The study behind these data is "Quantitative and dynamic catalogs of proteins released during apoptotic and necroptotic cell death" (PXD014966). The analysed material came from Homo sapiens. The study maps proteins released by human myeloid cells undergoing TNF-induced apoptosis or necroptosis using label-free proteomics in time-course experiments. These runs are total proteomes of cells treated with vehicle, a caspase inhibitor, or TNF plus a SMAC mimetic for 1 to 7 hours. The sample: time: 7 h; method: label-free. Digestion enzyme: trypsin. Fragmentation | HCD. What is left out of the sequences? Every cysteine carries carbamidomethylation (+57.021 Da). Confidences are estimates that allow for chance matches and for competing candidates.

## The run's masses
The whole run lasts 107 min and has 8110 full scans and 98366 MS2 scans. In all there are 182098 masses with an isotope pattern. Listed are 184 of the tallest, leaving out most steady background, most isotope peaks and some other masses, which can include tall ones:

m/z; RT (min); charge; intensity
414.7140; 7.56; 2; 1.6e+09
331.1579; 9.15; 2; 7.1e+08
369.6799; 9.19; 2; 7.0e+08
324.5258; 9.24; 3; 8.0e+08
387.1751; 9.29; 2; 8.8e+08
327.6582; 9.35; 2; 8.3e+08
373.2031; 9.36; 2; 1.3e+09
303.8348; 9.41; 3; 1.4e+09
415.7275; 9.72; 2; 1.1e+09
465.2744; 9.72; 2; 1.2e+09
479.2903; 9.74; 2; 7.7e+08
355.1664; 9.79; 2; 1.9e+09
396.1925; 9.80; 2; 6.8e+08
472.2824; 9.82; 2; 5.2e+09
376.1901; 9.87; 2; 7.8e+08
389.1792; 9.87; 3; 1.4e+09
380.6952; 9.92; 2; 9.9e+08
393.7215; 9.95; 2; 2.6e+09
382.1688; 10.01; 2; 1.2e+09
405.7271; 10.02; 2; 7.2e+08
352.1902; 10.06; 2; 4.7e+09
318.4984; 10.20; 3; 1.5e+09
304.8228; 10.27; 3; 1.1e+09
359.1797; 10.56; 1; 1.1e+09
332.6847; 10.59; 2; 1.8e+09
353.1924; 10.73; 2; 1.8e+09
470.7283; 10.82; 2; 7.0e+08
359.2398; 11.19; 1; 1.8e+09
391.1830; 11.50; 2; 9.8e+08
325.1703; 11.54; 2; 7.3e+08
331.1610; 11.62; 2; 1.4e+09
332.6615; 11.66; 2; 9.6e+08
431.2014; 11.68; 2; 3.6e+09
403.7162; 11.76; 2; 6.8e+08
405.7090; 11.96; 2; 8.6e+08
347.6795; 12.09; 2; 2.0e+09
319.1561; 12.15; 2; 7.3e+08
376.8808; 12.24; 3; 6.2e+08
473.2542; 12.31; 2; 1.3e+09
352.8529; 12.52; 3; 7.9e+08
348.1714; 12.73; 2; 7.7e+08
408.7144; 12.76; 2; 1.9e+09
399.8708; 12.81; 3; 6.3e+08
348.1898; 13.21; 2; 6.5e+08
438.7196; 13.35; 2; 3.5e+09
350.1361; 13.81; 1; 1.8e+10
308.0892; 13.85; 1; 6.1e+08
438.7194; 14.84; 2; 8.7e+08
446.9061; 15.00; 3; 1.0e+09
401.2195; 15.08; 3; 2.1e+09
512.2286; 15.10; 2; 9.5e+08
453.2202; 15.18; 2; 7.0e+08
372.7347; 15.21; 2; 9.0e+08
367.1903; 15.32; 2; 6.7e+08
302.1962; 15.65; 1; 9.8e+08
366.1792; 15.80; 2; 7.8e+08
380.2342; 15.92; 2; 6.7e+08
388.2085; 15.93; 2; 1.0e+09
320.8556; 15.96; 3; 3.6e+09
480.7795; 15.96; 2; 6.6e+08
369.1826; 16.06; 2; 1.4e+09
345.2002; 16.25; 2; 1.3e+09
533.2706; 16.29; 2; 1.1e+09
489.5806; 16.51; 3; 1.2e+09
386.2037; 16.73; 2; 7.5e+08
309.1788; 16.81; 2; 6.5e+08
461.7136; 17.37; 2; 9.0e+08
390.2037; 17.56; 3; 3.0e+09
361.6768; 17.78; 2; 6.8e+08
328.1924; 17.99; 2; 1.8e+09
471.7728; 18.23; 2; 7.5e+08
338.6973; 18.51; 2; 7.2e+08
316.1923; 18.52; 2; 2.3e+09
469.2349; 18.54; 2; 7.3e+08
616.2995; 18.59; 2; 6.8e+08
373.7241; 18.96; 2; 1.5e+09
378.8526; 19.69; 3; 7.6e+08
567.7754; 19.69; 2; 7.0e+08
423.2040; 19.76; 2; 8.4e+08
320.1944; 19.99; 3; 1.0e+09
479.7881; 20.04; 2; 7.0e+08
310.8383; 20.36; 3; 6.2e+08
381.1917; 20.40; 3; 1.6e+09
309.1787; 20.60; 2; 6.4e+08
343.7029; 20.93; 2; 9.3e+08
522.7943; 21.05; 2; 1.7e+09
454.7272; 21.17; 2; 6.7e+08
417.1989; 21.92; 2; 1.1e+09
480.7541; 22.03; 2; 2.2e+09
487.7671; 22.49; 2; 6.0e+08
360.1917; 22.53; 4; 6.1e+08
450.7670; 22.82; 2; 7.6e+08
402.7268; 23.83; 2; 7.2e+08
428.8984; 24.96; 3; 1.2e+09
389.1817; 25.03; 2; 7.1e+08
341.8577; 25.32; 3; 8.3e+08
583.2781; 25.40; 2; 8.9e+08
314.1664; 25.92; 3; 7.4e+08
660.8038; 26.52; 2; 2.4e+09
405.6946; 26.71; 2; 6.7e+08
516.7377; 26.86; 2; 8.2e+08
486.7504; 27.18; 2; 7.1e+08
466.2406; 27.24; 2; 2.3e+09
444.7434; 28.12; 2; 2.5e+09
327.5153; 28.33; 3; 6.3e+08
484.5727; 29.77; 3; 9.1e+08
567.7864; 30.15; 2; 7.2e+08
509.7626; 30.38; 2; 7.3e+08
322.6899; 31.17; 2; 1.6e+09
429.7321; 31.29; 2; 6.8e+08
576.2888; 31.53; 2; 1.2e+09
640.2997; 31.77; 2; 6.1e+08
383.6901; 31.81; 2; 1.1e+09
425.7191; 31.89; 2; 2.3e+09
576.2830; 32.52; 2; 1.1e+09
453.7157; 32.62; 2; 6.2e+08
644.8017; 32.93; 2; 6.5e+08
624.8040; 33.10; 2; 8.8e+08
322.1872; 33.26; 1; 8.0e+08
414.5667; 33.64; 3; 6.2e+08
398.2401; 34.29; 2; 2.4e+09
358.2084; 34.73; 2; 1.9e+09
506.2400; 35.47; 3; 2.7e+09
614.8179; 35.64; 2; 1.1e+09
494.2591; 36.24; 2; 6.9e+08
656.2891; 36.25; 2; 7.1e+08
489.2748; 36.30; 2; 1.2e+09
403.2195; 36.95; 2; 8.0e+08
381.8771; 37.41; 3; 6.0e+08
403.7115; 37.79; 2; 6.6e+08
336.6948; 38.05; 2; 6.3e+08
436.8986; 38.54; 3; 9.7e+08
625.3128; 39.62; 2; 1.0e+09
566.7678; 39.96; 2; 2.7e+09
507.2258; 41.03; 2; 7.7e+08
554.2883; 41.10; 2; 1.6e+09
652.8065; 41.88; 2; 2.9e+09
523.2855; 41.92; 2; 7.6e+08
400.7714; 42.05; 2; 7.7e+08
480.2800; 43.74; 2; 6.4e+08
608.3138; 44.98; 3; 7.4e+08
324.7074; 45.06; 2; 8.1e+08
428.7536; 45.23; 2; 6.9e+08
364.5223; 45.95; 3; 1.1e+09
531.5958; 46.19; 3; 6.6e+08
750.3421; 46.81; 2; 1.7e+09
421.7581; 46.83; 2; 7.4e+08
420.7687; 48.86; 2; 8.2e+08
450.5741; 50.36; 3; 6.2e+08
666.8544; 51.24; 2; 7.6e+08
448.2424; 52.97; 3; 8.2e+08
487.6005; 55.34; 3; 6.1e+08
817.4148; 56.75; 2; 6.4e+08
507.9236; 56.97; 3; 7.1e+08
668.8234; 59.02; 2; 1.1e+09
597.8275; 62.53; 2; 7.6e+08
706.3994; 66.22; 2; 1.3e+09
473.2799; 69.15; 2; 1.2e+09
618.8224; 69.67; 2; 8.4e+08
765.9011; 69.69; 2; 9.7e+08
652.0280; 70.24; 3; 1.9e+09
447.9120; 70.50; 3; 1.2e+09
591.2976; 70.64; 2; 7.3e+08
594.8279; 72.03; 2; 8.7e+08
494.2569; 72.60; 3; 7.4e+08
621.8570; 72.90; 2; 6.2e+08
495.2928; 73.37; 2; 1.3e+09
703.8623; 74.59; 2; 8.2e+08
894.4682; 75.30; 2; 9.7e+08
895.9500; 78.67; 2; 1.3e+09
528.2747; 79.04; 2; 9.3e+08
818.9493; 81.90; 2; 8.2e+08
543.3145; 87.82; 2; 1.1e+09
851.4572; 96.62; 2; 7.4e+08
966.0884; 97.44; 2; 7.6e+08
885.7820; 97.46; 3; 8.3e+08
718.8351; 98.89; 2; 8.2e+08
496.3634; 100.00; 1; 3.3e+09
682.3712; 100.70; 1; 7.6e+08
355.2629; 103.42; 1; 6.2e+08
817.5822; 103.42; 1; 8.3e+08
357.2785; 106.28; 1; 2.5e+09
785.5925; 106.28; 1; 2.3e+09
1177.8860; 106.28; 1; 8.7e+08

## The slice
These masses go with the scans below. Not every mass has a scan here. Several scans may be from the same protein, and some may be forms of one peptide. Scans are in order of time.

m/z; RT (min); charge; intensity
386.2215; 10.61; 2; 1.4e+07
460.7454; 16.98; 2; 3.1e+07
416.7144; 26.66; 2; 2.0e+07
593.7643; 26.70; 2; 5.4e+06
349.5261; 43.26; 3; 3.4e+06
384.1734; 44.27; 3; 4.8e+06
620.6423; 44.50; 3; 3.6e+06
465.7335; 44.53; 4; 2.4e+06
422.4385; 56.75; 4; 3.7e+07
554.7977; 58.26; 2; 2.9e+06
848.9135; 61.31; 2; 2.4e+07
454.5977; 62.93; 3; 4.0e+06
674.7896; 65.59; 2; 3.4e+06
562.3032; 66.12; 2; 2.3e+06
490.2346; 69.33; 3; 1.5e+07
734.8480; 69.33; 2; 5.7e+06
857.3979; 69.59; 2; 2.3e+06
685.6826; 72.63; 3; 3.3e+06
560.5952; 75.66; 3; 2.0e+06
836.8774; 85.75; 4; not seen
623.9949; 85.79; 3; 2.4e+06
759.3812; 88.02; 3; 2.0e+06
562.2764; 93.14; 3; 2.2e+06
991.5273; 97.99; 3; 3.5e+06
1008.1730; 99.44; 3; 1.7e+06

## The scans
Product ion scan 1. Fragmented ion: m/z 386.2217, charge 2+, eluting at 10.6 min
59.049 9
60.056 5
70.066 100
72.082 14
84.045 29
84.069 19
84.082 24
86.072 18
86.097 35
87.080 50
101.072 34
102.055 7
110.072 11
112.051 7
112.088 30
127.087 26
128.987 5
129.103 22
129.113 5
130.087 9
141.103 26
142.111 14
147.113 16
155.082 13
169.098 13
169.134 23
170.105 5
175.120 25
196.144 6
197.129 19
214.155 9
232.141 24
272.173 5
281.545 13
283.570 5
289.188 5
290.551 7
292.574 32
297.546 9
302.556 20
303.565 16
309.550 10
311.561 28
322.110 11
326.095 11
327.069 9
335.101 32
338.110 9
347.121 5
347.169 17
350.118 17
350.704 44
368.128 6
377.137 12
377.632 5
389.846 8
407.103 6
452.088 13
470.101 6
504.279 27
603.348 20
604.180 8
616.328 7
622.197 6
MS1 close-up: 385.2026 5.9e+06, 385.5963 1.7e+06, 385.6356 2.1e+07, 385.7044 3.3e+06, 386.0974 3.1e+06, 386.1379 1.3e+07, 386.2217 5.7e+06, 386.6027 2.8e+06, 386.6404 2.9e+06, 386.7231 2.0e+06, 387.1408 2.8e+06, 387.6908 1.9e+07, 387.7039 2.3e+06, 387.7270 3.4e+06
Proposed peptide: APVSQAAK (0.99)
Source protein: Exosome complex component 10 (EXOSC10, Q01780)
Peak annotations: P immonium at 70.07 | y7(2+) at 350.70 | Q immonium at 101.07 | Q-NH3 immonium at 84.05 | y5 at 504.28 | a2 at 141.10 | K-NH3 immonium at 84.08 | y1-H2O at 129.10 | y6 at 603.35 | y1 at 147.11 | V immonium at 72.08 | b2 at 169.10 | y1-NH3 at 130.09 | y3 at 289.19

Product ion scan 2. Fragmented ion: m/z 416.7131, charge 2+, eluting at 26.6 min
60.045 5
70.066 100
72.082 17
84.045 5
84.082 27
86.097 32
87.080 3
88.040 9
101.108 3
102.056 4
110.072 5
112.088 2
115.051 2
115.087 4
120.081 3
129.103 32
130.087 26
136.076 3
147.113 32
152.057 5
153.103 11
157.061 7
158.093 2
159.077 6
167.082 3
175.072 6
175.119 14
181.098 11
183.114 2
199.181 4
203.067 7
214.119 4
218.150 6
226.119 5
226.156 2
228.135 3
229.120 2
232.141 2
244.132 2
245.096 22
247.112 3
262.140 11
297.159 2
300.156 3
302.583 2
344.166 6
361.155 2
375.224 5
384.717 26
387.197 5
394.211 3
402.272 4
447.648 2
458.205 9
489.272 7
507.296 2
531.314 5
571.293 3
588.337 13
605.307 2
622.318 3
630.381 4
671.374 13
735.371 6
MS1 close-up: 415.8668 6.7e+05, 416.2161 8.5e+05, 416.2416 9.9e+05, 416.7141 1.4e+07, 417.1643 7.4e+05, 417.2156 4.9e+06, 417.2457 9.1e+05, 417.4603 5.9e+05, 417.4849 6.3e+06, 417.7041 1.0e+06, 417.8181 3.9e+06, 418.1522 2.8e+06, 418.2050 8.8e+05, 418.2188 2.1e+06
Proposed peptide: PM[Oxidation]VNLDK (0.90)
Source protein: SAP domain-containing ribonucleoprotein (SARNP, P82979)
Peak annotations: P immonium at 70.07 | L/I immonium at 86.10 | y1-H2O at 129.10 | y1 at 147.11 | K-NH3 immonium at 84.08 | y1-NH3 at 130.09 | precursor-CH4SO(2+) at 384.72 | b2 at 245.10 | V immonium at 72.08 | y5 at 588.34 | y6-CH4SO at 671.37 | b2-CH4SO at 181.10 | y2 at 262.14 | D immonium at 88.04 | b4 at 458.21 | y4 at 489.27 | y6 at 735.37 | b3 at 344.17 | y3 at 375.22 | int VN at 214.12 | b6-CH4SO at 622.32 | int M[Oxidation]V at 247.11 | b5 at 571.29 | K immonium at 101.11 | b4-CH4SO at 394.21 | int NL at 228.14 | b5-CH4SO at 507.30 | int LD at 229.12 | int M[Oxidation]VN at 361.16 | y2-H2O at 244.13

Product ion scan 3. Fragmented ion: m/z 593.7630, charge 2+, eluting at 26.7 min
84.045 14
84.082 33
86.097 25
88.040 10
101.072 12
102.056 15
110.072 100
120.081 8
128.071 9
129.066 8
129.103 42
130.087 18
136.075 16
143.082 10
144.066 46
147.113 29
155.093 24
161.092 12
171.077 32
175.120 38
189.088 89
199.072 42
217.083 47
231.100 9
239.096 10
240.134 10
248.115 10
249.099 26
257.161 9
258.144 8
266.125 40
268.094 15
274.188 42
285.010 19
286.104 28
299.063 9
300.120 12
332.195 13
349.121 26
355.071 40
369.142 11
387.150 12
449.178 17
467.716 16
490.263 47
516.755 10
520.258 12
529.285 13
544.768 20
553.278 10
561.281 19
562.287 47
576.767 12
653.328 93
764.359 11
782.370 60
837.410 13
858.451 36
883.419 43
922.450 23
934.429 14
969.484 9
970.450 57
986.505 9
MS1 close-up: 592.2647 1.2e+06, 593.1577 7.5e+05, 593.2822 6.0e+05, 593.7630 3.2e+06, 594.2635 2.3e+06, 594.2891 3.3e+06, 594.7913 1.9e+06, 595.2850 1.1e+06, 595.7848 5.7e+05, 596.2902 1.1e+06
Proposed peptide: DTSTEYSEVR (0.99)
Source protein: Myeloid cell surface antigen CD33 (CD33, P20138)
Peak annotations: y5 at 653.33 | a2 at 189.09 | y6 at 782.37 | y8 at 970.45 | y4 at 490.26 | b2 at 217.08 | y7 at 883.42 | y2 at 274.19 | b2-H2O at 199.07 | y1 at 175.12 | b3-H2O at 286.10 | Y immonium at 136.08 | E immonium at 102.06 | E-H2O immonium at 84.05 | b4-H2O at 387.15 | y6-H2O at 764.36 | a1 at 88.04 | y2-NH3 at 257.16

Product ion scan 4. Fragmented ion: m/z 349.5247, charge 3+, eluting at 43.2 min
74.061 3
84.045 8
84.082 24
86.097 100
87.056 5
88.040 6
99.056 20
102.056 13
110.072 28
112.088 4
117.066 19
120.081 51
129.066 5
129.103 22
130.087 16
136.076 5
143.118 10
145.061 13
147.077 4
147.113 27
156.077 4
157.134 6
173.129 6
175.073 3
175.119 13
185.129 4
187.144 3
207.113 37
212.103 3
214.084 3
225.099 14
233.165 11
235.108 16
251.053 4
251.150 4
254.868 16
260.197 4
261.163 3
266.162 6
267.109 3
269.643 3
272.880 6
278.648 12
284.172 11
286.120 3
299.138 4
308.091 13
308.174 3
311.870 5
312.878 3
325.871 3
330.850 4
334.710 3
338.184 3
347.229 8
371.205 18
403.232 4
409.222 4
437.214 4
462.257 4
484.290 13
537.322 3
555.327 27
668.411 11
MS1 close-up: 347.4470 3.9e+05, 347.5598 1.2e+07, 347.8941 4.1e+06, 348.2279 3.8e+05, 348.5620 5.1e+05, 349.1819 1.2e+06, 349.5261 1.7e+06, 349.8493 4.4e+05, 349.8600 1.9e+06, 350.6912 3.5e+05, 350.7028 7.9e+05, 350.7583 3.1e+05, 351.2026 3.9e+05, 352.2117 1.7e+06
Proposed peptide: GSSFIALSHK (0.99)
Source protein: HAUS augmin-like complex subunit 5 (HAUS5, O94927)
Peak annotations: L/I immonium at 86.10 | F immonium at 120.08 | int SF-CO at 207.11 | H immonium at 110.07 | y5 at 555.33 | y1 at 147.11 | K-NH3 immonium at 84.08 | y1-H2O at 129.10 | a2 at 117.07 | y3 at 371.21 | int SF at 235.11 | y1-NH3 at 130.09 | int SH at 225.10 | y4 at 484.29 | b2 at 145.06 | int FI-CO at 233.17 | y2 at 284.17 | y6 at 668.41 | y2-H2O at 266.16 | int IA-CO at 157.13 | int SS-CO at 147.08 | int IA at 185.13 | int ALSH at 409.22 | y6(2+) at 334.71 | y1(2+) at 74.06 | b3-H2O at 214.08 | int SS at 175.07 | y5-H2O at 537.32 | int FI at 261.16 | int LSH at 338.18

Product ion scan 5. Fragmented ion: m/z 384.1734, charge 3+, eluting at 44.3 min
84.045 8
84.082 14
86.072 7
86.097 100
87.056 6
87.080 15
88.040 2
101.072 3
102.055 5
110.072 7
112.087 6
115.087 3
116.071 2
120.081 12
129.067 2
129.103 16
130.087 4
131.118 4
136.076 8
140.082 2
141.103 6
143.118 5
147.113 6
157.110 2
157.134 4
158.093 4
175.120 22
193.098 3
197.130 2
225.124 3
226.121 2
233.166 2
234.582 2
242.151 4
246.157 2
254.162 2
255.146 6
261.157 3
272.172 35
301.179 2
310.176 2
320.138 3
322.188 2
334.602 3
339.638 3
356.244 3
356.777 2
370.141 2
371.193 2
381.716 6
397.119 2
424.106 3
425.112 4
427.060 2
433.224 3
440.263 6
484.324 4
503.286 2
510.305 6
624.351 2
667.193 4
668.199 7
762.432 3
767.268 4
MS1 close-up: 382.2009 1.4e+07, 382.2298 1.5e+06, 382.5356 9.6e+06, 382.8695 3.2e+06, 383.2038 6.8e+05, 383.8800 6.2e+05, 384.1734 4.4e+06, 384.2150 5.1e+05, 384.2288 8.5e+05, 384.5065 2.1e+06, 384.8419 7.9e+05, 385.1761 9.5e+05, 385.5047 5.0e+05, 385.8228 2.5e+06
Proposed peptide: IQEENVIPR, carrying an iron(III) ion in place of three protons (+52.911 Da) at an undetermined site (0.90)
Source protein: Leucine-rich PPR motif-containing protein, mitochondrial (LRPPRC, P42704)
Peak annotations: L/I immonium at 86.10 | y2 at 272.17 | y1 at 175.12 | E-H2O immonium at 84.05 | R-NH3 immonium at 112.09 | y2-NH3 at 255.15 | N immonium at 87.06 | E immonium at 102.06 | y1-NH3 at 158.09 | y4 at 484.32 | b2 at 242.15 | b5 at 667.19 | b3 at 424.11 | Q immonium at 101.07 | b2-NH3 at 225.12 | y2-H2O at 254.16 | y1-H2O at 157.11

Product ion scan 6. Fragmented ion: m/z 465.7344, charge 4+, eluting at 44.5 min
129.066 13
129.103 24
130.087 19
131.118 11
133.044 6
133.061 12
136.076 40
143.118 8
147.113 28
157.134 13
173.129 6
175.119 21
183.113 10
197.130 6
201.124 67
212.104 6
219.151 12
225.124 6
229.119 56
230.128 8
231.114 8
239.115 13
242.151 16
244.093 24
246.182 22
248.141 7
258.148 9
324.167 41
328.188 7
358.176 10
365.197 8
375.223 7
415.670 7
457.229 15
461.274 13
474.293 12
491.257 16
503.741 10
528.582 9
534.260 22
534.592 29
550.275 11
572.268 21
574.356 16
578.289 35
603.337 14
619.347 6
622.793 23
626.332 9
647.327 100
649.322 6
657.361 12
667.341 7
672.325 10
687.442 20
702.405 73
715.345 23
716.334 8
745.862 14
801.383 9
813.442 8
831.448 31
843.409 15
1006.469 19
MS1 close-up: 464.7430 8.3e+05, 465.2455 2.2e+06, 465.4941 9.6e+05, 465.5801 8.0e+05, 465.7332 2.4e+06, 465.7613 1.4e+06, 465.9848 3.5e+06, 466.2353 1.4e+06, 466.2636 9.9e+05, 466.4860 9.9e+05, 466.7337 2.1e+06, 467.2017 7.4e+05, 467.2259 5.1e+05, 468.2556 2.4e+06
Proposed peptide: GAIQFVTHYQHSSTQR (0.99)
Source protein: Protein transport protein Sec23B (SEC23B, Q15437)
Peak annotations: Y immonium at 136.08 | y5 at 578.29 | y6 at 715.35 | y10(2+) at 622.79 | y1 at 175.12 | y9(2+) at 572.27 | y8 at 1006.47 | b3 at 242.15 | y4 at 491.26 | b12(3+) at 457.23 | y7 at 843.41 | y12(2+) at 745.86 | b2 at 129.07 | y11(2+) at 672.33 | y6(2+) at 358.18 | y8(2+) at 503.74 | y13-NH3(2+) at 801.38
Probable co-eluting peptide: VEVEVEVK, 2+, precursor 465.76. Ions: y1 at 147.11 | b2 at 229.12 | y2 at 246.18 | b3 at 328.19 | y3 at 375.22 | y4 at 474.29 | y5 at 603.34 | y6 at 702.41 | y7 at 831.45

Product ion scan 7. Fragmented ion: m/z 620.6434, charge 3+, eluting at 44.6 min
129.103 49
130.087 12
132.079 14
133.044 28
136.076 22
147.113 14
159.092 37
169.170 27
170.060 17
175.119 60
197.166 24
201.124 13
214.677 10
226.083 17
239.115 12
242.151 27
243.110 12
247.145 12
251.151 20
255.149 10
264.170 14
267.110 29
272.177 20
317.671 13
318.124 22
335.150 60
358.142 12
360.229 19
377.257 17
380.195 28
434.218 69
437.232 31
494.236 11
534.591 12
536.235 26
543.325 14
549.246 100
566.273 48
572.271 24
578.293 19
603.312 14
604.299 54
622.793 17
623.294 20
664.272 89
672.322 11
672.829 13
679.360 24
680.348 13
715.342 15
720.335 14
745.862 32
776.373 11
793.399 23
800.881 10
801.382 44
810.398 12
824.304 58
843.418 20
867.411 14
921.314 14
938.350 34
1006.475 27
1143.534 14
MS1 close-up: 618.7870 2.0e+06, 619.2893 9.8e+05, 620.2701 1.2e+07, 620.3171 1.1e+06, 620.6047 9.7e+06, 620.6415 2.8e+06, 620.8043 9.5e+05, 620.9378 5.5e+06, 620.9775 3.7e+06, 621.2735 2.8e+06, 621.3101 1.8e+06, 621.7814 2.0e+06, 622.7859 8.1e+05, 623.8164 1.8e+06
The same neutral mass as scan 6, in a different charge state and at about the same time. Shared peaks include scan 6's y5, y6, y7, y8, y9(2+), y10(2+), y11(2+) and y12(2+).
Proposed peptide: GAIQFVTHYQHSSTQR (0.99)
Source protein: Protein transport protein Sec23B (SEC23B, Q15437)
Peak annotations: y1 at 175.12 | y13-NH3(2+) at 801.38 | y12(2+) at 745.86 | y8 at 1006.48 | b3 at 242.15 | y9(2+) at 572.27 | Y immonium at 136.08 | y10(2+)+i at 623.29 | y7 at 843.42 | y5 at 578.29 | y10(2+) at 622.79 | y6 at 715.34 | b13-NH3(2+) at 720.34 | y9 at 1143.53 | y11(2+)+i at 672.83 | y11(2+) at 672.32 | y13-H2O(2+) at 800.88

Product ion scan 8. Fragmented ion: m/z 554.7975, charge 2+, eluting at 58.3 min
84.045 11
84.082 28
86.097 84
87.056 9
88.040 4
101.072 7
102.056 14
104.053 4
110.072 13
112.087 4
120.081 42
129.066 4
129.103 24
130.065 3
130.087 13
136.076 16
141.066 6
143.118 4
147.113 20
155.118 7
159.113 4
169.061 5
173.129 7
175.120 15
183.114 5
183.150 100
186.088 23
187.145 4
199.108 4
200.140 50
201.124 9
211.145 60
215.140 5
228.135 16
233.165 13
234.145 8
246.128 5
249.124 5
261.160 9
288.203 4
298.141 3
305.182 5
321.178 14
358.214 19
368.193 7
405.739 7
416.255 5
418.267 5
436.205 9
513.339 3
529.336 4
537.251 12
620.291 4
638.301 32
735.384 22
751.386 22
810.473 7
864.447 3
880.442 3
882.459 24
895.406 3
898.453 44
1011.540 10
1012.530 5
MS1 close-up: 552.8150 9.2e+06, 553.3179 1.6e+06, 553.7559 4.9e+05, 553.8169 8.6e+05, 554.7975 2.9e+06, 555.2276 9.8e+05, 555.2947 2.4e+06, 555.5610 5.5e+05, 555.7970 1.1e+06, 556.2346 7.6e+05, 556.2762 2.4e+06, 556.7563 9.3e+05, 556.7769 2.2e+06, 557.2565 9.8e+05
Proposed peptide: PLFITTDSSK (0.99)
Source protein: Lysine-specific demethylase 3B (KDM3B, Q7LBC6)
Peak annotations: a2 at 183.15 | L/I immonium at 86.10 | b2 at 211.15 | y8 at 898.45 | F immonium at 120.08 | y6 at 638.30 | K-NH3 immonium at 84.08 | y1-H2O at 129.10 | y7 at 751.39 | y1 at 147.11 | b3 at 358.21 | y3 at 321.18 | int LF-CO at 233.17 | y1-NH3 at 130.09 | y5 at 537.25 | y9 at 1011.54 | int LF at 261.16 | y4 at 436.21 | y2 at 234.15 | int IT at 215.14 | int IT-CO at 187.15 | D immonium at 88.04 | y6-H2O at 620.29 | y8-H2O at 880.44

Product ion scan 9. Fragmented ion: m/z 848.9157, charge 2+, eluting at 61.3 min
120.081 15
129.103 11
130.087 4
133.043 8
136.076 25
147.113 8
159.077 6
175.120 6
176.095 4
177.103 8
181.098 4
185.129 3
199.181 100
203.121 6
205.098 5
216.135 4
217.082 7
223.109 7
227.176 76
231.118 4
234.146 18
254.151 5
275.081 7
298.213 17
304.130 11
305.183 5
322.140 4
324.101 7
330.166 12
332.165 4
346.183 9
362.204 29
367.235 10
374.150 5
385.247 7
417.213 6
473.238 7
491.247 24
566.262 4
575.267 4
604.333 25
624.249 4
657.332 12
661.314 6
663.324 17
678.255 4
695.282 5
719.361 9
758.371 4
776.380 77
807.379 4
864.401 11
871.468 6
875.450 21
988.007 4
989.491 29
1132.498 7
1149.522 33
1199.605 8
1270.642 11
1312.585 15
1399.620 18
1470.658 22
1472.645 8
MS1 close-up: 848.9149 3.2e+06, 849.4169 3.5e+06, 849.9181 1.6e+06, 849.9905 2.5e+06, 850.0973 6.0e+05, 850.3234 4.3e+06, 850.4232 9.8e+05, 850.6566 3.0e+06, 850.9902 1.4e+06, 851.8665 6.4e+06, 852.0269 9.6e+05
Proposed peptide: LIASYCNVGDIEGASK (0.99)
Source protein: Leucine-rich PPR motif-containing protein, mitochondrial (LRPPRC, P42704)
Peak annotations: a2 at 199.18 | y8 at 776.38 | b2 at 227.18 | y11 at 1149.52 | y4 at 362.20 | y10 at 989.49 | Y immonium at 136.08 | y6 at 604.33 | y5 at 491.25 | y14 at 1470.66 | y9 at 875.45 | y2 at 234.15 | y13 at 1399.62 | b3 at 298.21 | y12 at 1312.59 | int ASY-H2O at 304.13 | y1-H2O at 129.10 | b4-H2O at 367.24 | y7 at 719.36 | y1 at 147.11 | C(cam) immonium at 133.04 | y11-NH3 at 1132.50 | y5-H2O at 473.24 | b4 at 385.25 | int YC at 324.10 | int CN at 275.08 | int AS at 159.08 | int CNV at 374.15 | y3 at 305.18 | int ASY at 322.14 | y1-NH3 at 130.09 | y11(2+) at 575.27 | y2-H2O at 216.14 | y11-H2O(2+) at 566.26 | y8-H2O at 758.37 | int IA at 185.13

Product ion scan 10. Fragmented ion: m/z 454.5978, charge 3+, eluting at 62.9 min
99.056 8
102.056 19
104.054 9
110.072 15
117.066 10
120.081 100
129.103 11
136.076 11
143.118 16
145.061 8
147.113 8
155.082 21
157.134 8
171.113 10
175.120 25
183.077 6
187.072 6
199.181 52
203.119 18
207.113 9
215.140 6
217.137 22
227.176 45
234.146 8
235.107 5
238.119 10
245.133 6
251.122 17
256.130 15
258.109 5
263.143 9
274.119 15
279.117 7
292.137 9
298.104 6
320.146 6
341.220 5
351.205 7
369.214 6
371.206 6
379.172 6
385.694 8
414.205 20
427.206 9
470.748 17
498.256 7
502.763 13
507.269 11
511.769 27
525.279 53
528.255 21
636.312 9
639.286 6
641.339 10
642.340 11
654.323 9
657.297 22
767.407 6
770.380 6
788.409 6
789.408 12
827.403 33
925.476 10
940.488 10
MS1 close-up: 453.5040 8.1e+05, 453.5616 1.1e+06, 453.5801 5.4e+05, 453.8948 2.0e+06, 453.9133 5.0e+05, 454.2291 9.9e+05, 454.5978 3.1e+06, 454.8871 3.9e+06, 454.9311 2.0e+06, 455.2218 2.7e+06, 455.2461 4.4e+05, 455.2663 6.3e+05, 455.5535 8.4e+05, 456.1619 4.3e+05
Proposed peptide: ILIPGTLEPGHSK (0.99)
Source protein: Myeloid cell surface antigen CD33 (CD33, P20138)
Peak annotations: y5 at 525.28 | a2 at 199.18 | b2 at 227.18 | y10(2+) at 511.77 | E immonium at 102.06 | H immonium at 110.07 | int PGT at 256.13 | y10-H2O(2+) at 502.76 | y5-H2O at 507.27 | y1-H2O at 129.10 | y9 at 925.48 | int PGT-H2O at 238.12 | y6 at 654.32 | y5(2+) at 263.14 | y6-H2O at 636.31 | y2 at 234.15 | y1 at 147.11 | int PGTLE at 498.26 | y3 at 371.21 | int IPGT at 369.21 | y7 at 767.41 | int PGHS at 379.17
Probable co-eluting peptide: GSFMLGLETHDR, 3+, precursor 454.89. Ions: b2 at 145.06 | y1 at 175.12 | y3 at 427.21 | y4 at 528.26 | y5 at 657.30 | y6 at 770.38 | y7 at 827.40 | y8 at 940.49

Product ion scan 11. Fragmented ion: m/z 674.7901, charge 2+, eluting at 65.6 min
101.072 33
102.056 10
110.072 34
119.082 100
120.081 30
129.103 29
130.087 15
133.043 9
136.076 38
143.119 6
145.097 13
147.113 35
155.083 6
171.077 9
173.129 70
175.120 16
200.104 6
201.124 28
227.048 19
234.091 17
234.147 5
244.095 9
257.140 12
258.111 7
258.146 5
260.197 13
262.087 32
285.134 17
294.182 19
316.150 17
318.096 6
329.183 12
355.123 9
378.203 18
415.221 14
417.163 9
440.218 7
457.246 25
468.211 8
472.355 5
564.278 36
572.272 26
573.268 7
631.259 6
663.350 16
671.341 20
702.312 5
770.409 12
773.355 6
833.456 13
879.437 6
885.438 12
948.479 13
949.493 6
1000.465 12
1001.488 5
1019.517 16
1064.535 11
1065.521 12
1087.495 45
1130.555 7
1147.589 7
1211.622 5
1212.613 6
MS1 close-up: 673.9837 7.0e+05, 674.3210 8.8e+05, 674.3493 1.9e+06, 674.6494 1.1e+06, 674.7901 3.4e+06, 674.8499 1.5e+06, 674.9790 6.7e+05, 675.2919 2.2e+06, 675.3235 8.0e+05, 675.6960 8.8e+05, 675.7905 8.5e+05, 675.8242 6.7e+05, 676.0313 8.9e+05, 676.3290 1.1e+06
Proposed peptide: TCSDDVVDYFK (0.99)
Source protein: 28S rRNA (cytosine-C(5))-methyltransferase (NSUN5, Q96P11)
Peak annotations: y9 at 1087.50 | Y immonium at 136.08 | y1 at 147.11 | b2 at 262.09 | F immonium at 120.08 | y1-H2O at 129.10 | y4 at 572.27 | y3 at 457.25 | y5 at 671.34 | y2 at 294.18 | a2 at 234.09 | y1-NH3 at 130.09 | y6 at 770.41 | y8 at 1000.47 | y7 at 885.44 | C(cam) immonium at 133.04 | int SDDV at 417.16 | y3-NH3 at 440.22 | int SDD at 318.10
Probable co-eluting peptide: SIQADGLVWGSSK, 2+, precursor 674.35. Ions: b2 at 201.12 | y2 at 234.15 | b3 at 329.18 | y5 at 564.28 | y6 at 663.35 | y8 at 833.46 | y9 at 948.48 | y10 at 1019.52

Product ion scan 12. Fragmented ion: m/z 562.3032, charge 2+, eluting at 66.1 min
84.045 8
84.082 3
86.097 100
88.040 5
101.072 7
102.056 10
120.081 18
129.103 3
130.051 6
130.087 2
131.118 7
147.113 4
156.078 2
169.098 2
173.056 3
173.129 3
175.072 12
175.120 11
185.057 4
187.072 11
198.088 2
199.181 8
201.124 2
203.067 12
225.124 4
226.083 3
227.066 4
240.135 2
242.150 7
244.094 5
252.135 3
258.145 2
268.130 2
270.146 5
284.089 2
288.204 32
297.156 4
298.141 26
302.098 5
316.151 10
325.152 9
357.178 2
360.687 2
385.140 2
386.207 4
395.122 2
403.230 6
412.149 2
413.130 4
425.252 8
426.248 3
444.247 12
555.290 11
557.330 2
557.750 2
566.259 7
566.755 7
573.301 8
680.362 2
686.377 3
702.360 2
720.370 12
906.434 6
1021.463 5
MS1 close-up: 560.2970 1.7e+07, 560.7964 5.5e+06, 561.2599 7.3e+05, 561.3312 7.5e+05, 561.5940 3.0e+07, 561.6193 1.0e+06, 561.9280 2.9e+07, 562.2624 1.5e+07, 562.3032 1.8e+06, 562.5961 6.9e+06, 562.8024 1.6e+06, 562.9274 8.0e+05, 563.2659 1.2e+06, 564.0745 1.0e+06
Proposed peptide: none found

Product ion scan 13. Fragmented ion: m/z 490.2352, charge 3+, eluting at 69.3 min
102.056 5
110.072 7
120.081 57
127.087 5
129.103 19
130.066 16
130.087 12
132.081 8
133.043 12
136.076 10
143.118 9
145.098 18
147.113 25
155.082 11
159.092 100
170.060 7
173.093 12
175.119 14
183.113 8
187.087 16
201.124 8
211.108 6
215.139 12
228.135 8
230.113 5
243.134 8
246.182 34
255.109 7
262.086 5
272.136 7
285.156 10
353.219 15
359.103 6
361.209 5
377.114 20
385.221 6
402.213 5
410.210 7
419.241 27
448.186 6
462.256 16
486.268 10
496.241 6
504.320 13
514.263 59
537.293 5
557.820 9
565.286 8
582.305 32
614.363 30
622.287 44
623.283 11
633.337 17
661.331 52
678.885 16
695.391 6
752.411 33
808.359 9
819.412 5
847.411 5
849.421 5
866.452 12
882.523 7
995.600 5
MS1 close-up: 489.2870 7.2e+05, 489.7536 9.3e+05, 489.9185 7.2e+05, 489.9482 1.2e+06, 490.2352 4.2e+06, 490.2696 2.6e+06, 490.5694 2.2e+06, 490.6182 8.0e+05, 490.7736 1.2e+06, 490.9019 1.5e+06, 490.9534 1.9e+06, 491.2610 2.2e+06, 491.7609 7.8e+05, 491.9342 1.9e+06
Proposed peptide: DRLEFWCTDVK (0.99)
Source protein: 26S proteasome non-ATPase regulatory subunit 13 (PSMD13, Q9UNM6)
Peak annotations: W immonium at 159.09 | b4 at 514.26 | F immonium at 120.08 | b5 at 661.33 | y5 at 622.29 | y2 at 246.18 | y1 at 147.11 | int CTD at 377.11 | y1-H2O at 129.10 | a5 at 633.34 | y4 at 462.26 | y1-NH3 at 130.09 | int LE-CO at 215.14 | C(cam) immonium at 133.04 | a4 at 486.27 | int LE at 243.13 | b2-NH3 at 255.11 | b2 at 272.14 | int CTD-H2O at 359.10 | b3 at 385.22 | a6 at 819.41 | y3 at 361.21 | b6 at 847.41 | E immonium at 102.06 | int CT at 262.09
Probable co-eluting peptide: LNGLYPFR, 2+, precursor 490.27. Ions: y1 at 175.12 | b2 at 228.14 | b3 at 285.16 | y3 at 419.24 | y4 at 582.31 | y5 at 695.39 | y6 at 752.41 | y7 at 866.45

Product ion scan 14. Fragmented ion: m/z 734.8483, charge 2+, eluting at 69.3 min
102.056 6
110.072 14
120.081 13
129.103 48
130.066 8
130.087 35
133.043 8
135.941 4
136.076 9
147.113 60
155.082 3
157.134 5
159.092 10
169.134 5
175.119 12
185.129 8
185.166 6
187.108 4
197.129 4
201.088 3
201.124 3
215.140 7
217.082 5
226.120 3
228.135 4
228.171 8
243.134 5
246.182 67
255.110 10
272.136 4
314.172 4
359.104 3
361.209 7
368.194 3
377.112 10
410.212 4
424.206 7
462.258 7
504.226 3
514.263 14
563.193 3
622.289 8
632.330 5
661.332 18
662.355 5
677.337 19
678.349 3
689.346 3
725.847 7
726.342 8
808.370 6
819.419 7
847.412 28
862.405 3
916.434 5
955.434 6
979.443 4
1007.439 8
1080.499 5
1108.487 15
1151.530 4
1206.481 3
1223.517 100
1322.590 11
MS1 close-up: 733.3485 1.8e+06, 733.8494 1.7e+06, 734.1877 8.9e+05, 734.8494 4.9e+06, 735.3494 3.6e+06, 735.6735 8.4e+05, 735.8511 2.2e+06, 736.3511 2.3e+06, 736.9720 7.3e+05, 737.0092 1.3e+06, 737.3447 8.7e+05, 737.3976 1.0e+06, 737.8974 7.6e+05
Same neutral mass as scan 13, in a different charge state and at about the same time. Recurring here: scan 13's b4, b5, b6, y1, y2, y3, y4 and y5.
Proposed peptide: DRLEFWCTDVK (0.99)
Source protein: 26S proteasome non-ATPase regulatory subunit 13 (PSMD13, Q9UNM6)
Peak annotations: b9 at 1223.52 | y2 at 246.18 | y1 at 147.11 | y1-H2O at 129.10 | y1-NH3 at 130.09 | b6 at 847.41 | y10(2+) at 677.34 | b5 at 661.33 | b8 at 1108.49 | b4 at 514.26 | F immonium at 120.08 | b10 at 1322.59 | W immonium at 159.09 | int CTD at 377.11 | b2-NH3 at 255.11 | y5 at 622.29 | b7 at 1007.44 | C(cam) immonium at 133.04 | y2-H2O at 228.17 | precursor-NH3(2+) at 726.34 | y3 at 361.21 | b6(2+) at 424.21 | int LE-CO at 215.14 | precursor-H2O(2+) at 725.85 | y4 at 462.26 | a6 at 819.42 | y7 at 955.43 | y6 at 808.37 | E immonium at 102.06 | int TD at 217.08 | a8 at 1080.50 | int LE at 243.13 | b2 at 272.14 | a7 at 979.44 | int WCTD at 563.19 | b9-NH3 at 1206.48 | b3-NH3 at 368.19 | int CTD-H2O at 359.10 | b7(2+) at 504.23

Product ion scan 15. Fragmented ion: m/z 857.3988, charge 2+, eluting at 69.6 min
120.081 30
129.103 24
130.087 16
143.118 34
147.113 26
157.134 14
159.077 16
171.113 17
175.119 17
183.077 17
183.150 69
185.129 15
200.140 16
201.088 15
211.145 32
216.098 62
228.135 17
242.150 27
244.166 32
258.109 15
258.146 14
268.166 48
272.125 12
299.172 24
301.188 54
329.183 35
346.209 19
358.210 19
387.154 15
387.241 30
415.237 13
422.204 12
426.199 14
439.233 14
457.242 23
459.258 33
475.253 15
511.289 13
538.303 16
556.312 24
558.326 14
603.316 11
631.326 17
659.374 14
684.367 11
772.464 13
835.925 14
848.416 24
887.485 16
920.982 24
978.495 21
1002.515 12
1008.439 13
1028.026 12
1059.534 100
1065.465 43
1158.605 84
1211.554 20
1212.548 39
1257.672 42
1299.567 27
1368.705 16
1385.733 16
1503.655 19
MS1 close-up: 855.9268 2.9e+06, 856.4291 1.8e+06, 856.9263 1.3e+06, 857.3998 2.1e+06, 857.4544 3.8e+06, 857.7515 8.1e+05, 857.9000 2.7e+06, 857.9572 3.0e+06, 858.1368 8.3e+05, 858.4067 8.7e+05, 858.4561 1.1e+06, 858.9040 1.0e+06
Proposed peptide: PLGFSFGCSSAQEAQK (0.99)
Source protein: Lysine-specific demethylase 3B (KDM3B, Q7LBC6)
Peak annotations: a2 at 183.15 | b3 at 268.17 | y10 at 1065.47 | y3-NH3 at 329.18 | b2 at 211.15 | a4 at 387.24 | F immonium at 120.08 | y12 at 1299.57 | y1 at 147.11 | y8 at 848.42 | y1-H2O at 129.10 | y4-H2O at 457.24 | y3 at 346.21 | y14 at 1503.66 | b6-H2O at 631.33 | y1-NH3 at 130.09 | y4 at 475.25 | y2-NH3 at 258.15 | b4 at 415.24 | y9 at 1008.44 | y5 at 603.32

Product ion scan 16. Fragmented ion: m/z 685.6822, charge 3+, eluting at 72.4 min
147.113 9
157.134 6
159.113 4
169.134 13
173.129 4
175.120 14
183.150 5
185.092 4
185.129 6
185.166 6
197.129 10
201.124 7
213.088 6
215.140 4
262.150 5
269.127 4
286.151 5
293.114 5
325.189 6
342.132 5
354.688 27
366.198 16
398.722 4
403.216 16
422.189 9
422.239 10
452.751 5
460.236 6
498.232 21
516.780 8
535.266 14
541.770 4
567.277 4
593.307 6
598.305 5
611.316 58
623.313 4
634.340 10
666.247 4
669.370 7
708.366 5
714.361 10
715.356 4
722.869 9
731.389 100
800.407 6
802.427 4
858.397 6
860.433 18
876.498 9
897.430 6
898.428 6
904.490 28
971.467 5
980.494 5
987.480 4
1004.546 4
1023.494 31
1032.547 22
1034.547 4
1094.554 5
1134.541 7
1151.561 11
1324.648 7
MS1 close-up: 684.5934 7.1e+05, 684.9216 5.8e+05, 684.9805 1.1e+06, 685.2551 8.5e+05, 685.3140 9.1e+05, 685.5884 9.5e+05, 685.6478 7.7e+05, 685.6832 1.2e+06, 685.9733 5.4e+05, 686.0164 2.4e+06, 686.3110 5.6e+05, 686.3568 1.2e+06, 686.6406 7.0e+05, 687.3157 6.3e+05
Proposed peptide: ERPDLPPVQYEPVLCSR (0.99)
Source protein: Protein transport protein Sec23B (SEC23B, Q15437)
Peak annotations: y6 at 731.39 | b5 at 611.32 | y8 at 1023.49 | b8 at 904.49 | b6(2+) at 354.69 | b9 at 1032.55 | b4 at 498.23 | y7 at 860.43 | b7(2+) at 403.22 | y6(2+) at 366.20 | y4 at 535.27 | y1 at 175.12 | int PV-CO at 169.13 | y9 at 1151.56 | int PPVQ at 422.24 | y5 at 634.34 | y6-NH3 at 714.36 | int PV at 197.13 | y3 at 422.19 | y12(2+) at 722.87 | a8 at 876.50 | b9(2+) at 516.78 | b11 at 1324.65 | y9-NH3 at 1134.54 | b5-H2O at 593.31 | int PVQ at 325.19 | int PD at 213.09 | y2 at 262.15 | b10(2+) at 598.31 | b8(2+) at 452.75 | b6 at 708.37 | b2 at 286.15 | int YE at 293.11 | int PD-CO at 185.09 | b2-NH3 at 269.13 | y9-H2O(2+) at 567.28

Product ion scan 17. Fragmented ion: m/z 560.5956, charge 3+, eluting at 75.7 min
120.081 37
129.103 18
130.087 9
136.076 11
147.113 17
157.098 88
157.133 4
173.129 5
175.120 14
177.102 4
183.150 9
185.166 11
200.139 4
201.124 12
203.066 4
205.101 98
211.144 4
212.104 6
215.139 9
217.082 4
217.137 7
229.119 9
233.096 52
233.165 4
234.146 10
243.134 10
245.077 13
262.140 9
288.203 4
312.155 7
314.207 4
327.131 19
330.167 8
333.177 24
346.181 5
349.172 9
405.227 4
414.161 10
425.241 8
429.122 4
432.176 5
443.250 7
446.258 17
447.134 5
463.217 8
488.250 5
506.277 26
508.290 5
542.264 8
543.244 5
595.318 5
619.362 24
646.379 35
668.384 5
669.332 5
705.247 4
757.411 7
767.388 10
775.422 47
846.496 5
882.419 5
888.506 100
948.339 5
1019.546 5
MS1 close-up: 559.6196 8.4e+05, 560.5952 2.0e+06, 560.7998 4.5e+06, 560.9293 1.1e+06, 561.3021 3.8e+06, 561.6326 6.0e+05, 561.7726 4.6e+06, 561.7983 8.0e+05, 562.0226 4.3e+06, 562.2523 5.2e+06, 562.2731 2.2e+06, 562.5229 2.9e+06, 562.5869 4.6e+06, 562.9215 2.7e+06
Proposed peptide: AGDM[Oxidation]ENAENILTVMR (0.90)
Source protein: Leucine-rich PPR motif-containing protein, mitochondrial (LRPPRC, P42704)
Peak annotations: y4 at 506.28 | y5 at 619.36 | b4-CH4SO at 327.13 | y1 at 175.12 | y7 at 846.50 | b9 at 948.34 | b7 at 705.25 | y3 at 405.23

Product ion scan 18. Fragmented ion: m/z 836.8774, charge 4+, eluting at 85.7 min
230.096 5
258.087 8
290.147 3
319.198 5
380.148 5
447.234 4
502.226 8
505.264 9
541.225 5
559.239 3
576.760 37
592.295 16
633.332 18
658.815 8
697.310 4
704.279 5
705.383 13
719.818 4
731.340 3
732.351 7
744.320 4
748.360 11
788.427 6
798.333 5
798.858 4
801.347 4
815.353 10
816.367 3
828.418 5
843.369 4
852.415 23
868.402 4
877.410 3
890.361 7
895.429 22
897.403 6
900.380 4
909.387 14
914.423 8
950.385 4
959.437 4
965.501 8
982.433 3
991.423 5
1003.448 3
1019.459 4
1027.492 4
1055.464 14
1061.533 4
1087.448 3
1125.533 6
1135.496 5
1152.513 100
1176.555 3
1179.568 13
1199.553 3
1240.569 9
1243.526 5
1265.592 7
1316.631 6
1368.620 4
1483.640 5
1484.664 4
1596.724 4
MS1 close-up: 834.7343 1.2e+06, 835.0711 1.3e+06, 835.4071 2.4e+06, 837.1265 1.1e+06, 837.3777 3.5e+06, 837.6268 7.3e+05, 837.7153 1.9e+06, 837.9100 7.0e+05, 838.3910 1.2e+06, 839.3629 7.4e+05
Proposed peptide: GM[Oxidation]QELGVHPDQETYTDYVIPCFDSVNSAR (0.90)
Source protein: Leucine-rich PPR motif-containing protein, mitochondrial (LRPPRC, P42704)
Peak annotations: y10 at 1152.51 | y10(2+) at 576.76 | y8 at 895.43 | y6 at 633.33 | b16(2+) at 909.39 | y9 at 1055.46 | y7 at 748.36 | y11 at 1265.59 | int YTD at 380.15 | b16-H2O(2+) at 900.38 | y4 at 447.23 | b14(2+) at 801.35 | b8 at 868.40 | b13(2+) at 719.82 | b7 at 731.34 | y8-H2O at 877.41
Probable co-eluting peptide: AEGSDVANAVLDGADCIM[Oxidation]LSGETAK, 3+, precursor 837.38. Ions: y3 at 319.20 | y5 at 505.26 | b6 at 559.24 | y6 at 592.30 | y7 at 705.38 | b8 at 744.32 | b9 at 815.35 | y8 at 852.42 | b10 at 914.42 | y9 at 965.50 | y10 at 1125.53 | b13 at 1199.55 | y13 at 1368.62 | y14 at 1483.64 | y15 at 1596.72

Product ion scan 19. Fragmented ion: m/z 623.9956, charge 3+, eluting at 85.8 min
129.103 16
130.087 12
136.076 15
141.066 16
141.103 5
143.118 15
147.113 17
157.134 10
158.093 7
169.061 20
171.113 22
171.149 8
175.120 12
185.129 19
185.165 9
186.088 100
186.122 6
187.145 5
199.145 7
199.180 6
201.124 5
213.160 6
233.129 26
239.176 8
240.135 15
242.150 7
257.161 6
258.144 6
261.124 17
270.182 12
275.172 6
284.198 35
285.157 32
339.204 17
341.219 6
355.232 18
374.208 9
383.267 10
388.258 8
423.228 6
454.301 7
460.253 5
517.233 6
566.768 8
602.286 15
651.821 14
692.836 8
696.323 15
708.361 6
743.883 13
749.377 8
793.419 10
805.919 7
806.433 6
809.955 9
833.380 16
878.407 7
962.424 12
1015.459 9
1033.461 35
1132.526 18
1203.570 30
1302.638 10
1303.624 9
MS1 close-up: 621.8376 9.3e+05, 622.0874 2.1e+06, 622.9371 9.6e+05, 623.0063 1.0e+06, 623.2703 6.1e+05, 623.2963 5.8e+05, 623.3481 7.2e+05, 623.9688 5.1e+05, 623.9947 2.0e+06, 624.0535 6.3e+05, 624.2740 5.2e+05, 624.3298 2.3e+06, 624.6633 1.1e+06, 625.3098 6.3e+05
Proposed peptide: ANVVALVAVAEHSGEFEK (0.99)
Source protein: Deoxyribonuclease TATDN3 (TATDN3, Q17R31)
Peak annotations: b2 at 186.09 | y9 at 1033.46 | int VAL at 284.20 | b3 at 285.16 | y11 at 1203.57 | int VA at 171.11 | b2-NH3 at 169.06 | int AL at 185.13 | int ALVA at 355.23 | y10 at 1132.53 | y1 at 147.11 | y7 at 833.38 | y1-H2O at 129.10 | int VA-CO at 143.12 | y6 at 696.32 | y11(2+) at 602.29 | y12(2+) at 651.82 | y14(2+) at 743.88 | int VVA at 270.18 | y8 at 962.42 | y1-NH3 at 130.09 | int AL-CO at 157.13 | y12 at 1302.64 | y15(2+) at 793.42 | int VVAL at 383.27 | y9-H2O at 1015.46 | int LV-CO at 185.17 | y10(2+) at 566.77 | int VV-CO at 171.15 | int AVA at 242.15 | int VV at 199.15 | a2 at 158.09 | y9(2+) at 517.23 | a3 at 257.16 | y2-H2O at 258.14 | y13(2+) at 708.36 | int VAVA at 341.22 | y3 at 423.23 | int LV at 213.16

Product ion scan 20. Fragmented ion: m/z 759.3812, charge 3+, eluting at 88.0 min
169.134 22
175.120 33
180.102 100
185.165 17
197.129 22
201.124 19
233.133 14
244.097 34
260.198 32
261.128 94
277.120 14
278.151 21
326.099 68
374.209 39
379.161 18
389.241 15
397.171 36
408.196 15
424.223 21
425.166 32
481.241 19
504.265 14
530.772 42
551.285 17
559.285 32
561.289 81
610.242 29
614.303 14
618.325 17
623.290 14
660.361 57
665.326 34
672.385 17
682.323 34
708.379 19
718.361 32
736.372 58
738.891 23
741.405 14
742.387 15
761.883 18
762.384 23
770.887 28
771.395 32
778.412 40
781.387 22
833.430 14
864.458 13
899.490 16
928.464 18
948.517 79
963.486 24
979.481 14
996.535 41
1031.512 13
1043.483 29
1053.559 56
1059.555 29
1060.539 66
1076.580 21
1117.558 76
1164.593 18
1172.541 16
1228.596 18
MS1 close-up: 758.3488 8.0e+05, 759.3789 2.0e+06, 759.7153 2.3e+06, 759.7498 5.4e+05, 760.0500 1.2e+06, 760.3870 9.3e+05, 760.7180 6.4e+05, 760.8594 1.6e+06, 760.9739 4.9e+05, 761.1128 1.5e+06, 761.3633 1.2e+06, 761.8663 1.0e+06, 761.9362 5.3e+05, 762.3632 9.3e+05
Proposed peptide: IM[Oxidation]LFTGGPPTQGPGM[Oxidation]VVGDELK (0.99)
Source protein: Protein transport protein Sec23B (SEC23B, Q15437)
Peak annotations: b2 at 261.13 | y5 at 561.29 | y11 at 1117.56 | y10 at 1060.54 | b7 at 736.37 | y6 at 660.36 | y11-CH4SO at 1053.56 | y10(2+) at 530.77 | y10-CH4SO at 996.54 | b3 at 374.21 | y13-NH3(2+) at 665.33 | y11(2+) at 559.29 | y2 at 260.20 | y15(2+)+i at 771.40 | b7-H2O at 718.36 | y15(2+) at 770.89 | y9 at 963.49 | y15-CH4SO(2+) at 738.89 | y15-NH3(2+) at 762.38 | b2-CH4SO at 197.13 | int PPTQ at 424.22 | int PPTQG at 481.24 | a7 at 708.38 | y12-NH3 at 1228.60 | y15-H2O(2+) at 761.88 | y9-CH4SO at 899.49 | int M[Oxidation]LF at 408.20 | y3 at 389.24 | a2 at 233.13 | y12-H2O(2+) at 614.30 | b8 at 833.43 | y4 at 504.27

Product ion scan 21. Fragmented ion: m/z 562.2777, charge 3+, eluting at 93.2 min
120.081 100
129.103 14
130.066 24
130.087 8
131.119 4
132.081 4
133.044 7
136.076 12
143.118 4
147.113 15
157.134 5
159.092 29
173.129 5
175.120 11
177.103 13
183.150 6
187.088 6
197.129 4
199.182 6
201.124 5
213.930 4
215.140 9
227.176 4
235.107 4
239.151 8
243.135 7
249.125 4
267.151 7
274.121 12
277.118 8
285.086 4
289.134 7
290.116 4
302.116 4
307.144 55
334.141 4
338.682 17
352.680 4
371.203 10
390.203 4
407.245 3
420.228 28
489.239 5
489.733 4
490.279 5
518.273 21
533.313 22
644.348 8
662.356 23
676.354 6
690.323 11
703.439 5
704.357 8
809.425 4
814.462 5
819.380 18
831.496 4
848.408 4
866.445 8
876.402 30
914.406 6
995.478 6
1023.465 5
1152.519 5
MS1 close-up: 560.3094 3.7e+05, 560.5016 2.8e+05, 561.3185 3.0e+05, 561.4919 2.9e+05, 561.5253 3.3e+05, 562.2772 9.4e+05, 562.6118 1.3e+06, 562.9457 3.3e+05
Proposed peptide: VRDFWDGFEIICK (0.99)
Source protein: Lysine-specific demethylase 3B (KDM3B, Q7LBC6)
Peak annotations: F immonium at 120.08 | y2 at 307.14 | b7 at 876.40 | W immonium at 159.09 | y3 at 420.23 | y5 at 662.36 | y4 at 533.31 | b4 at 518.27 | b6 at 819.38 | y1 at 147.11 | y1-H2O at 129.10 | b3-H2O(2+) at 177.10 | int IC at 274.12 | b3 at 371.20 | int EI-CO at 215.14 | b2-NH3 at 239.15 | y5-H2O at 644.35 | y7 at 866.45 | y1-NH3 at 130.09 | b5 at 704.36 | int FE at 277.12 | C(cam) immonium at 133.04 | int EI at 243.14 | y2-H2O at 289.13 | int II-CO at 199.18 | a8 at 995.48 | a5 at 676.35 | b9 at 1152.52 | b8 at 1023.47 | a4 at 490.28 | int WD at 302.12 | int FE-CO at 249.13 | int FEI at 390.20 | y6 at 809.43 | b5(2+) at 352.68 | int GFE at 334.14 | int II at 227.18 | y2-NH3 at 290.12 | a7 at 848.41

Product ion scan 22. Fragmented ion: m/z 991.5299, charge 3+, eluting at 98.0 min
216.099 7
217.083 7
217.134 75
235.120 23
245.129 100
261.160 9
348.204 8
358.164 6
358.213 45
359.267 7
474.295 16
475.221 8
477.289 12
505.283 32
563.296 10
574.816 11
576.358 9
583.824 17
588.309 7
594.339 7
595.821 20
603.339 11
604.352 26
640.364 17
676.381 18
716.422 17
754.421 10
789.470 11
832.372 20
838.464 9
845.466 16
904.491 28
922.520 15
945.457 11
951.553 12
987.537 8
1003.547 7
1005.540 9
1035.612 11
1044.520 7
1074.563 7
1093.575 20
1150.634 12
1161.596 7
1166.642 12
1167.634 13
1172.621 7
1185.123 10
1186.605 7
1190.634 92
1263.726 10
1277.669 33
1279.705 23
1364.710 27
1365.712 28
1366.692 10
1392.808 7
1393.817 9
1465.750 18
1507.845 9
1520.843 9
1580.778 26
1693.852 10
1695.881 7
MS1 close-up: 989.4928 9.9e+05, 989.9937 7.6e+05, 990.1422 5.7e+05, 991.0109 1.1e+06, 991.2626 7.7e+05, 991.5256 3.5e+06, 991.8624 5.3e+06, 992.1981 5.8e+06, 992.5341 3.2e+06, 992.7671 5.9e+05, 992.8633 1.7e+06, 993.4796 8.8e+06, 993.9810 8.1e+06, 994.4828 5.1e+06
Proposed peptide: PFIFVPHISQLLDTSSPTFELEDLVK (0.99)
Source protein: Secernin-3 (SCRN3, Q0VDG4)
Peak annotations: b2 at 245.13 | y10 at 1190.63 | a2 at 217.13 | b3 at 358.21 | y11 at 1277.67 | b4 at 505.28 | y12+i at 1365.71 | y12 at 1364.71 | y14 at 1580.78 | b5 at 604.35 | int PH at 235.12 | y10(2+) at 595.82 | y9 at 1093.58 | y13 at 1465.75 | int PHISQL at 676.38 | b11(2+) at 640.36 | y6 at 716.42 | b10(2+) at 583.82 | y4 at 474.30 | y7 at 845.47 | b8 at 951.55 | b10 at 1166.64 | a4 at 477.29 | y5 at 603.34 | b10-H2O(2+) at 574.82 | int PHISQ at 563.30 | y15 at 1693.85 | y21(2+) at 1185.12 | b13(2+) at 754.42 | int FI at 261.16 | b12+i at 1393.82 | b13 at 1507.85 | a5 at 576.36 | b7 at 838.46 | int PHI at 348.20 | int PTFE at 475.22 | y10-H2O at 1172.62 | b12 at 1392.81 | y3 at 359.27 | int DT at 217.08 | int PTFEL at 588.31 | int SQ at 216.10 | int LED at 358.16

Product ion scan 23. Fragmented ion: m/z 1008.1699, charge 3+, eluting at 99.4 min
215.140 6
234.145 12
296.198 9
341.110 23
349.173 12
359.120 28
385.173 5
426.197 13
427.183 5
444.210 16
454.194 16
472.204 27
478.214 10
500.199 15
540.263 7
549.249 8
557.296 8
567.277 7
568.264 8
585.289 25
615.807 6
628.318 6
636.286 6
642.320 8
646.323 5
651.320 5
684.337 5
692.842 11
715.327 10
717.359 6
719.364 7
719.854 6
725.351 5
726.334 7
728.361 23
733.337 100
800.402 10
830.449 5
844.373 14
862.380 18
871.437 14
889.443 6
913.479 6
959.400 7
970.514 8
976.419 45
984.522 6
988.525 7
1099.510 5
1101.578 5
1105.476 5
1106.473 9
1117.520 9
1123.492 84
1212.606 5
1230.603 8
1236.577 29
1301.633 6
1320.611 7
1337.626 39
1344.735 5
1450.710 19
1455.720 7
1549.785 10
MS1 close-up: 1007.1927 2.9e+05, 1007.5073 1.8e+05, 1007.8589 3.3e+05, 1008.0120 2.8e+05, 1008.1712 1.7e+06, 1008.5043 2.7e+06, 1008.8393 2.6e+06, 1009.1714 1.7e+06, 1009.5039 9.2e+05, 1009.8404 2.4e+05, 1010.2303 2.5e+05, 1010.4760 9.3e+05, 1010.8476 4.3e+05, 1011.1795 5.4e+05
Proposed peptide: EDNLLGTTCLIATAVITLFNEPSAEDSK (0.99)
Source protein: Exosome complex component 10 (EXOSC10, Q01780)
Peak annotations: y7 at 733.34 | y10 at 1123.49 | y9 at 976.42 | y12 at 1337.63 | y11 at 1236.58 | b3 at 359.12 | b4 at 472.20 | b5 at 585.29 | b3-H2O at 341.11 | y13 at 1450.71 | y8 at 862.38 | b4-H2O at 454.19 | a4 at 444.21 | int PSAED at 500.20 | y8-H2O at 844.37 | y3 at 349.17 | y2 at 234.15 | y4 at 478.21 | y14 at 1549.79 | y7-H2O at 715.33 | y10-NH3 at 1106.47 | b10 at 1117.52 | b5-NH3 at 568.26 | b11 at 1230.60 | y5 at 549.25 | a5 at 557.30 | y12-NH3 at 1320.61 | y9-NH3 at 959.40 | b14-H2O at 1455.72 | b7-NH3 at 726.33 | b5-H2O at 567.28 | int IT at 215.14 | b12 at 1301.63 | y6 at 636.29 | int EPSA at 385.17 | b7-H2O at 725.35 | y10-H2O at 1105.48 | b11-H2O at 1212.61 | b10-H2O at 1099.51

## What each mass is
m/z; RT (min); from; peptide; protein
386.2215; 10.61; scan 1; APVSQAAK; EXOSC10
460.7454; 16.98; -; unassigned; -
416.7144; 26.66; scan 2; PM[Oxidation]VNLDK; SARNP
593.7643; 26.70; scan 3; DTSTEYSEVR; CD33
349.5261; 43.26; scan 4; GSSFIALSHK; HAUS5
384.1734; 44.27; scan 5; IQEENVIPR + an iron(III) ion in place of three protons (+52.911 Da) (site open); LRPPRC
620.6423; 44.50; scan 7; GAIQFVTHYQHSSTQR; SEC23B
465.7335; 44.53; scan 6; GAIQFVTHYQHSSTQR; SEC23B
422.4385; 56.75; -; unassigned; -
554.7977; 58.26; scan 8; PLFITTDSSK; KDM3B
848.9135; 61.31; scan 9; LIASYCNVGDIEGASK; LRPPRC
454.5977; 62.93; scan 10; ILIPGTLEPGHSK; CD33
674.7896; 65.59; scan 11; TCSDDVVDYFK; NSUN5
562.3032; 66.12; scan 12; unassigned; -
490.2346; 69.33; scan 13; DRLEFWCTDVK; PSMD13
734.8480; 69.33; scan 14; DRLEFWCTDVK; PSMD13
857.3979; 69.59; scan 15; PLGFSFGCSSAQEAQK; KDM3B
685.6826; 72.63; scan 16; ERPDLPPVQYEPVLCSR; SEC23B
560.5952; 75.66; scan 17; AGDM[Oxidation]ENAENILTVMR; LRPPRC
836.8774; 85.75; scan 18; GM[Oxidation]QELGVHPDQETYTDYVIPCFDSVNSAR; LRPPRC
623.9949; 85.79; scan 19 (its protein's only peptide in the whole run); ANVVALVAVAEHSGEFEK; TATDN3 (rests on one peptide)
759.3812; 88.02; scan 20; IM[Oxidation]LFTGGPPTQGPGM[Oxidation]VVGDELK; SEC23B
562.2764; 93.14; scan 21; VRDFWDGFEIICK; KDM3B
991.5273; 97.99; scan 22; PFIFVPHISQLLDTSSPTFELEDLVK; SCRN3
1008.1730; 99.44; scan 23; EDNLLGTTCLIATAVITLFNEPSAEDSK; EXOSC10

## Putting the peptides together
- Scans 1 and 23: 2 peptides of Exosome complex component 10 (EXOSC10, Q01780). These scans cover residues 643-670 and 703-710 of its 885 residues.
- Scans 3 and 10: 2 peptides of Myeloid cell surface antigen CD33 (CD33, P20138). These scans cover residues 147-159 and 353-362 of its 364 residues.
- Scans 5, 9, 17 and 18: 4 peptides of Leucine-rich PPR motif-containing protein, mitochondrial (LRPPRC, P42704). These scans cover residues 203-218, 245-259, 464-492 and 981-989 of its 1394 residues.
- Scans 6, 7, 16 and 20: 3 peptides of Protein transport protein Sec23B (SEC23B, Q15437). These scans cover residues 47-63, 288-309 and 479-494 of its 767 residues.
- Scans 8, 15 and 21: 3 peptides of Lysine-specific demethylase 3B (KDM3B, Q7LBC6). These scans cover residues 502-517, 691-700 and 1459-1471 of its 1761 residues.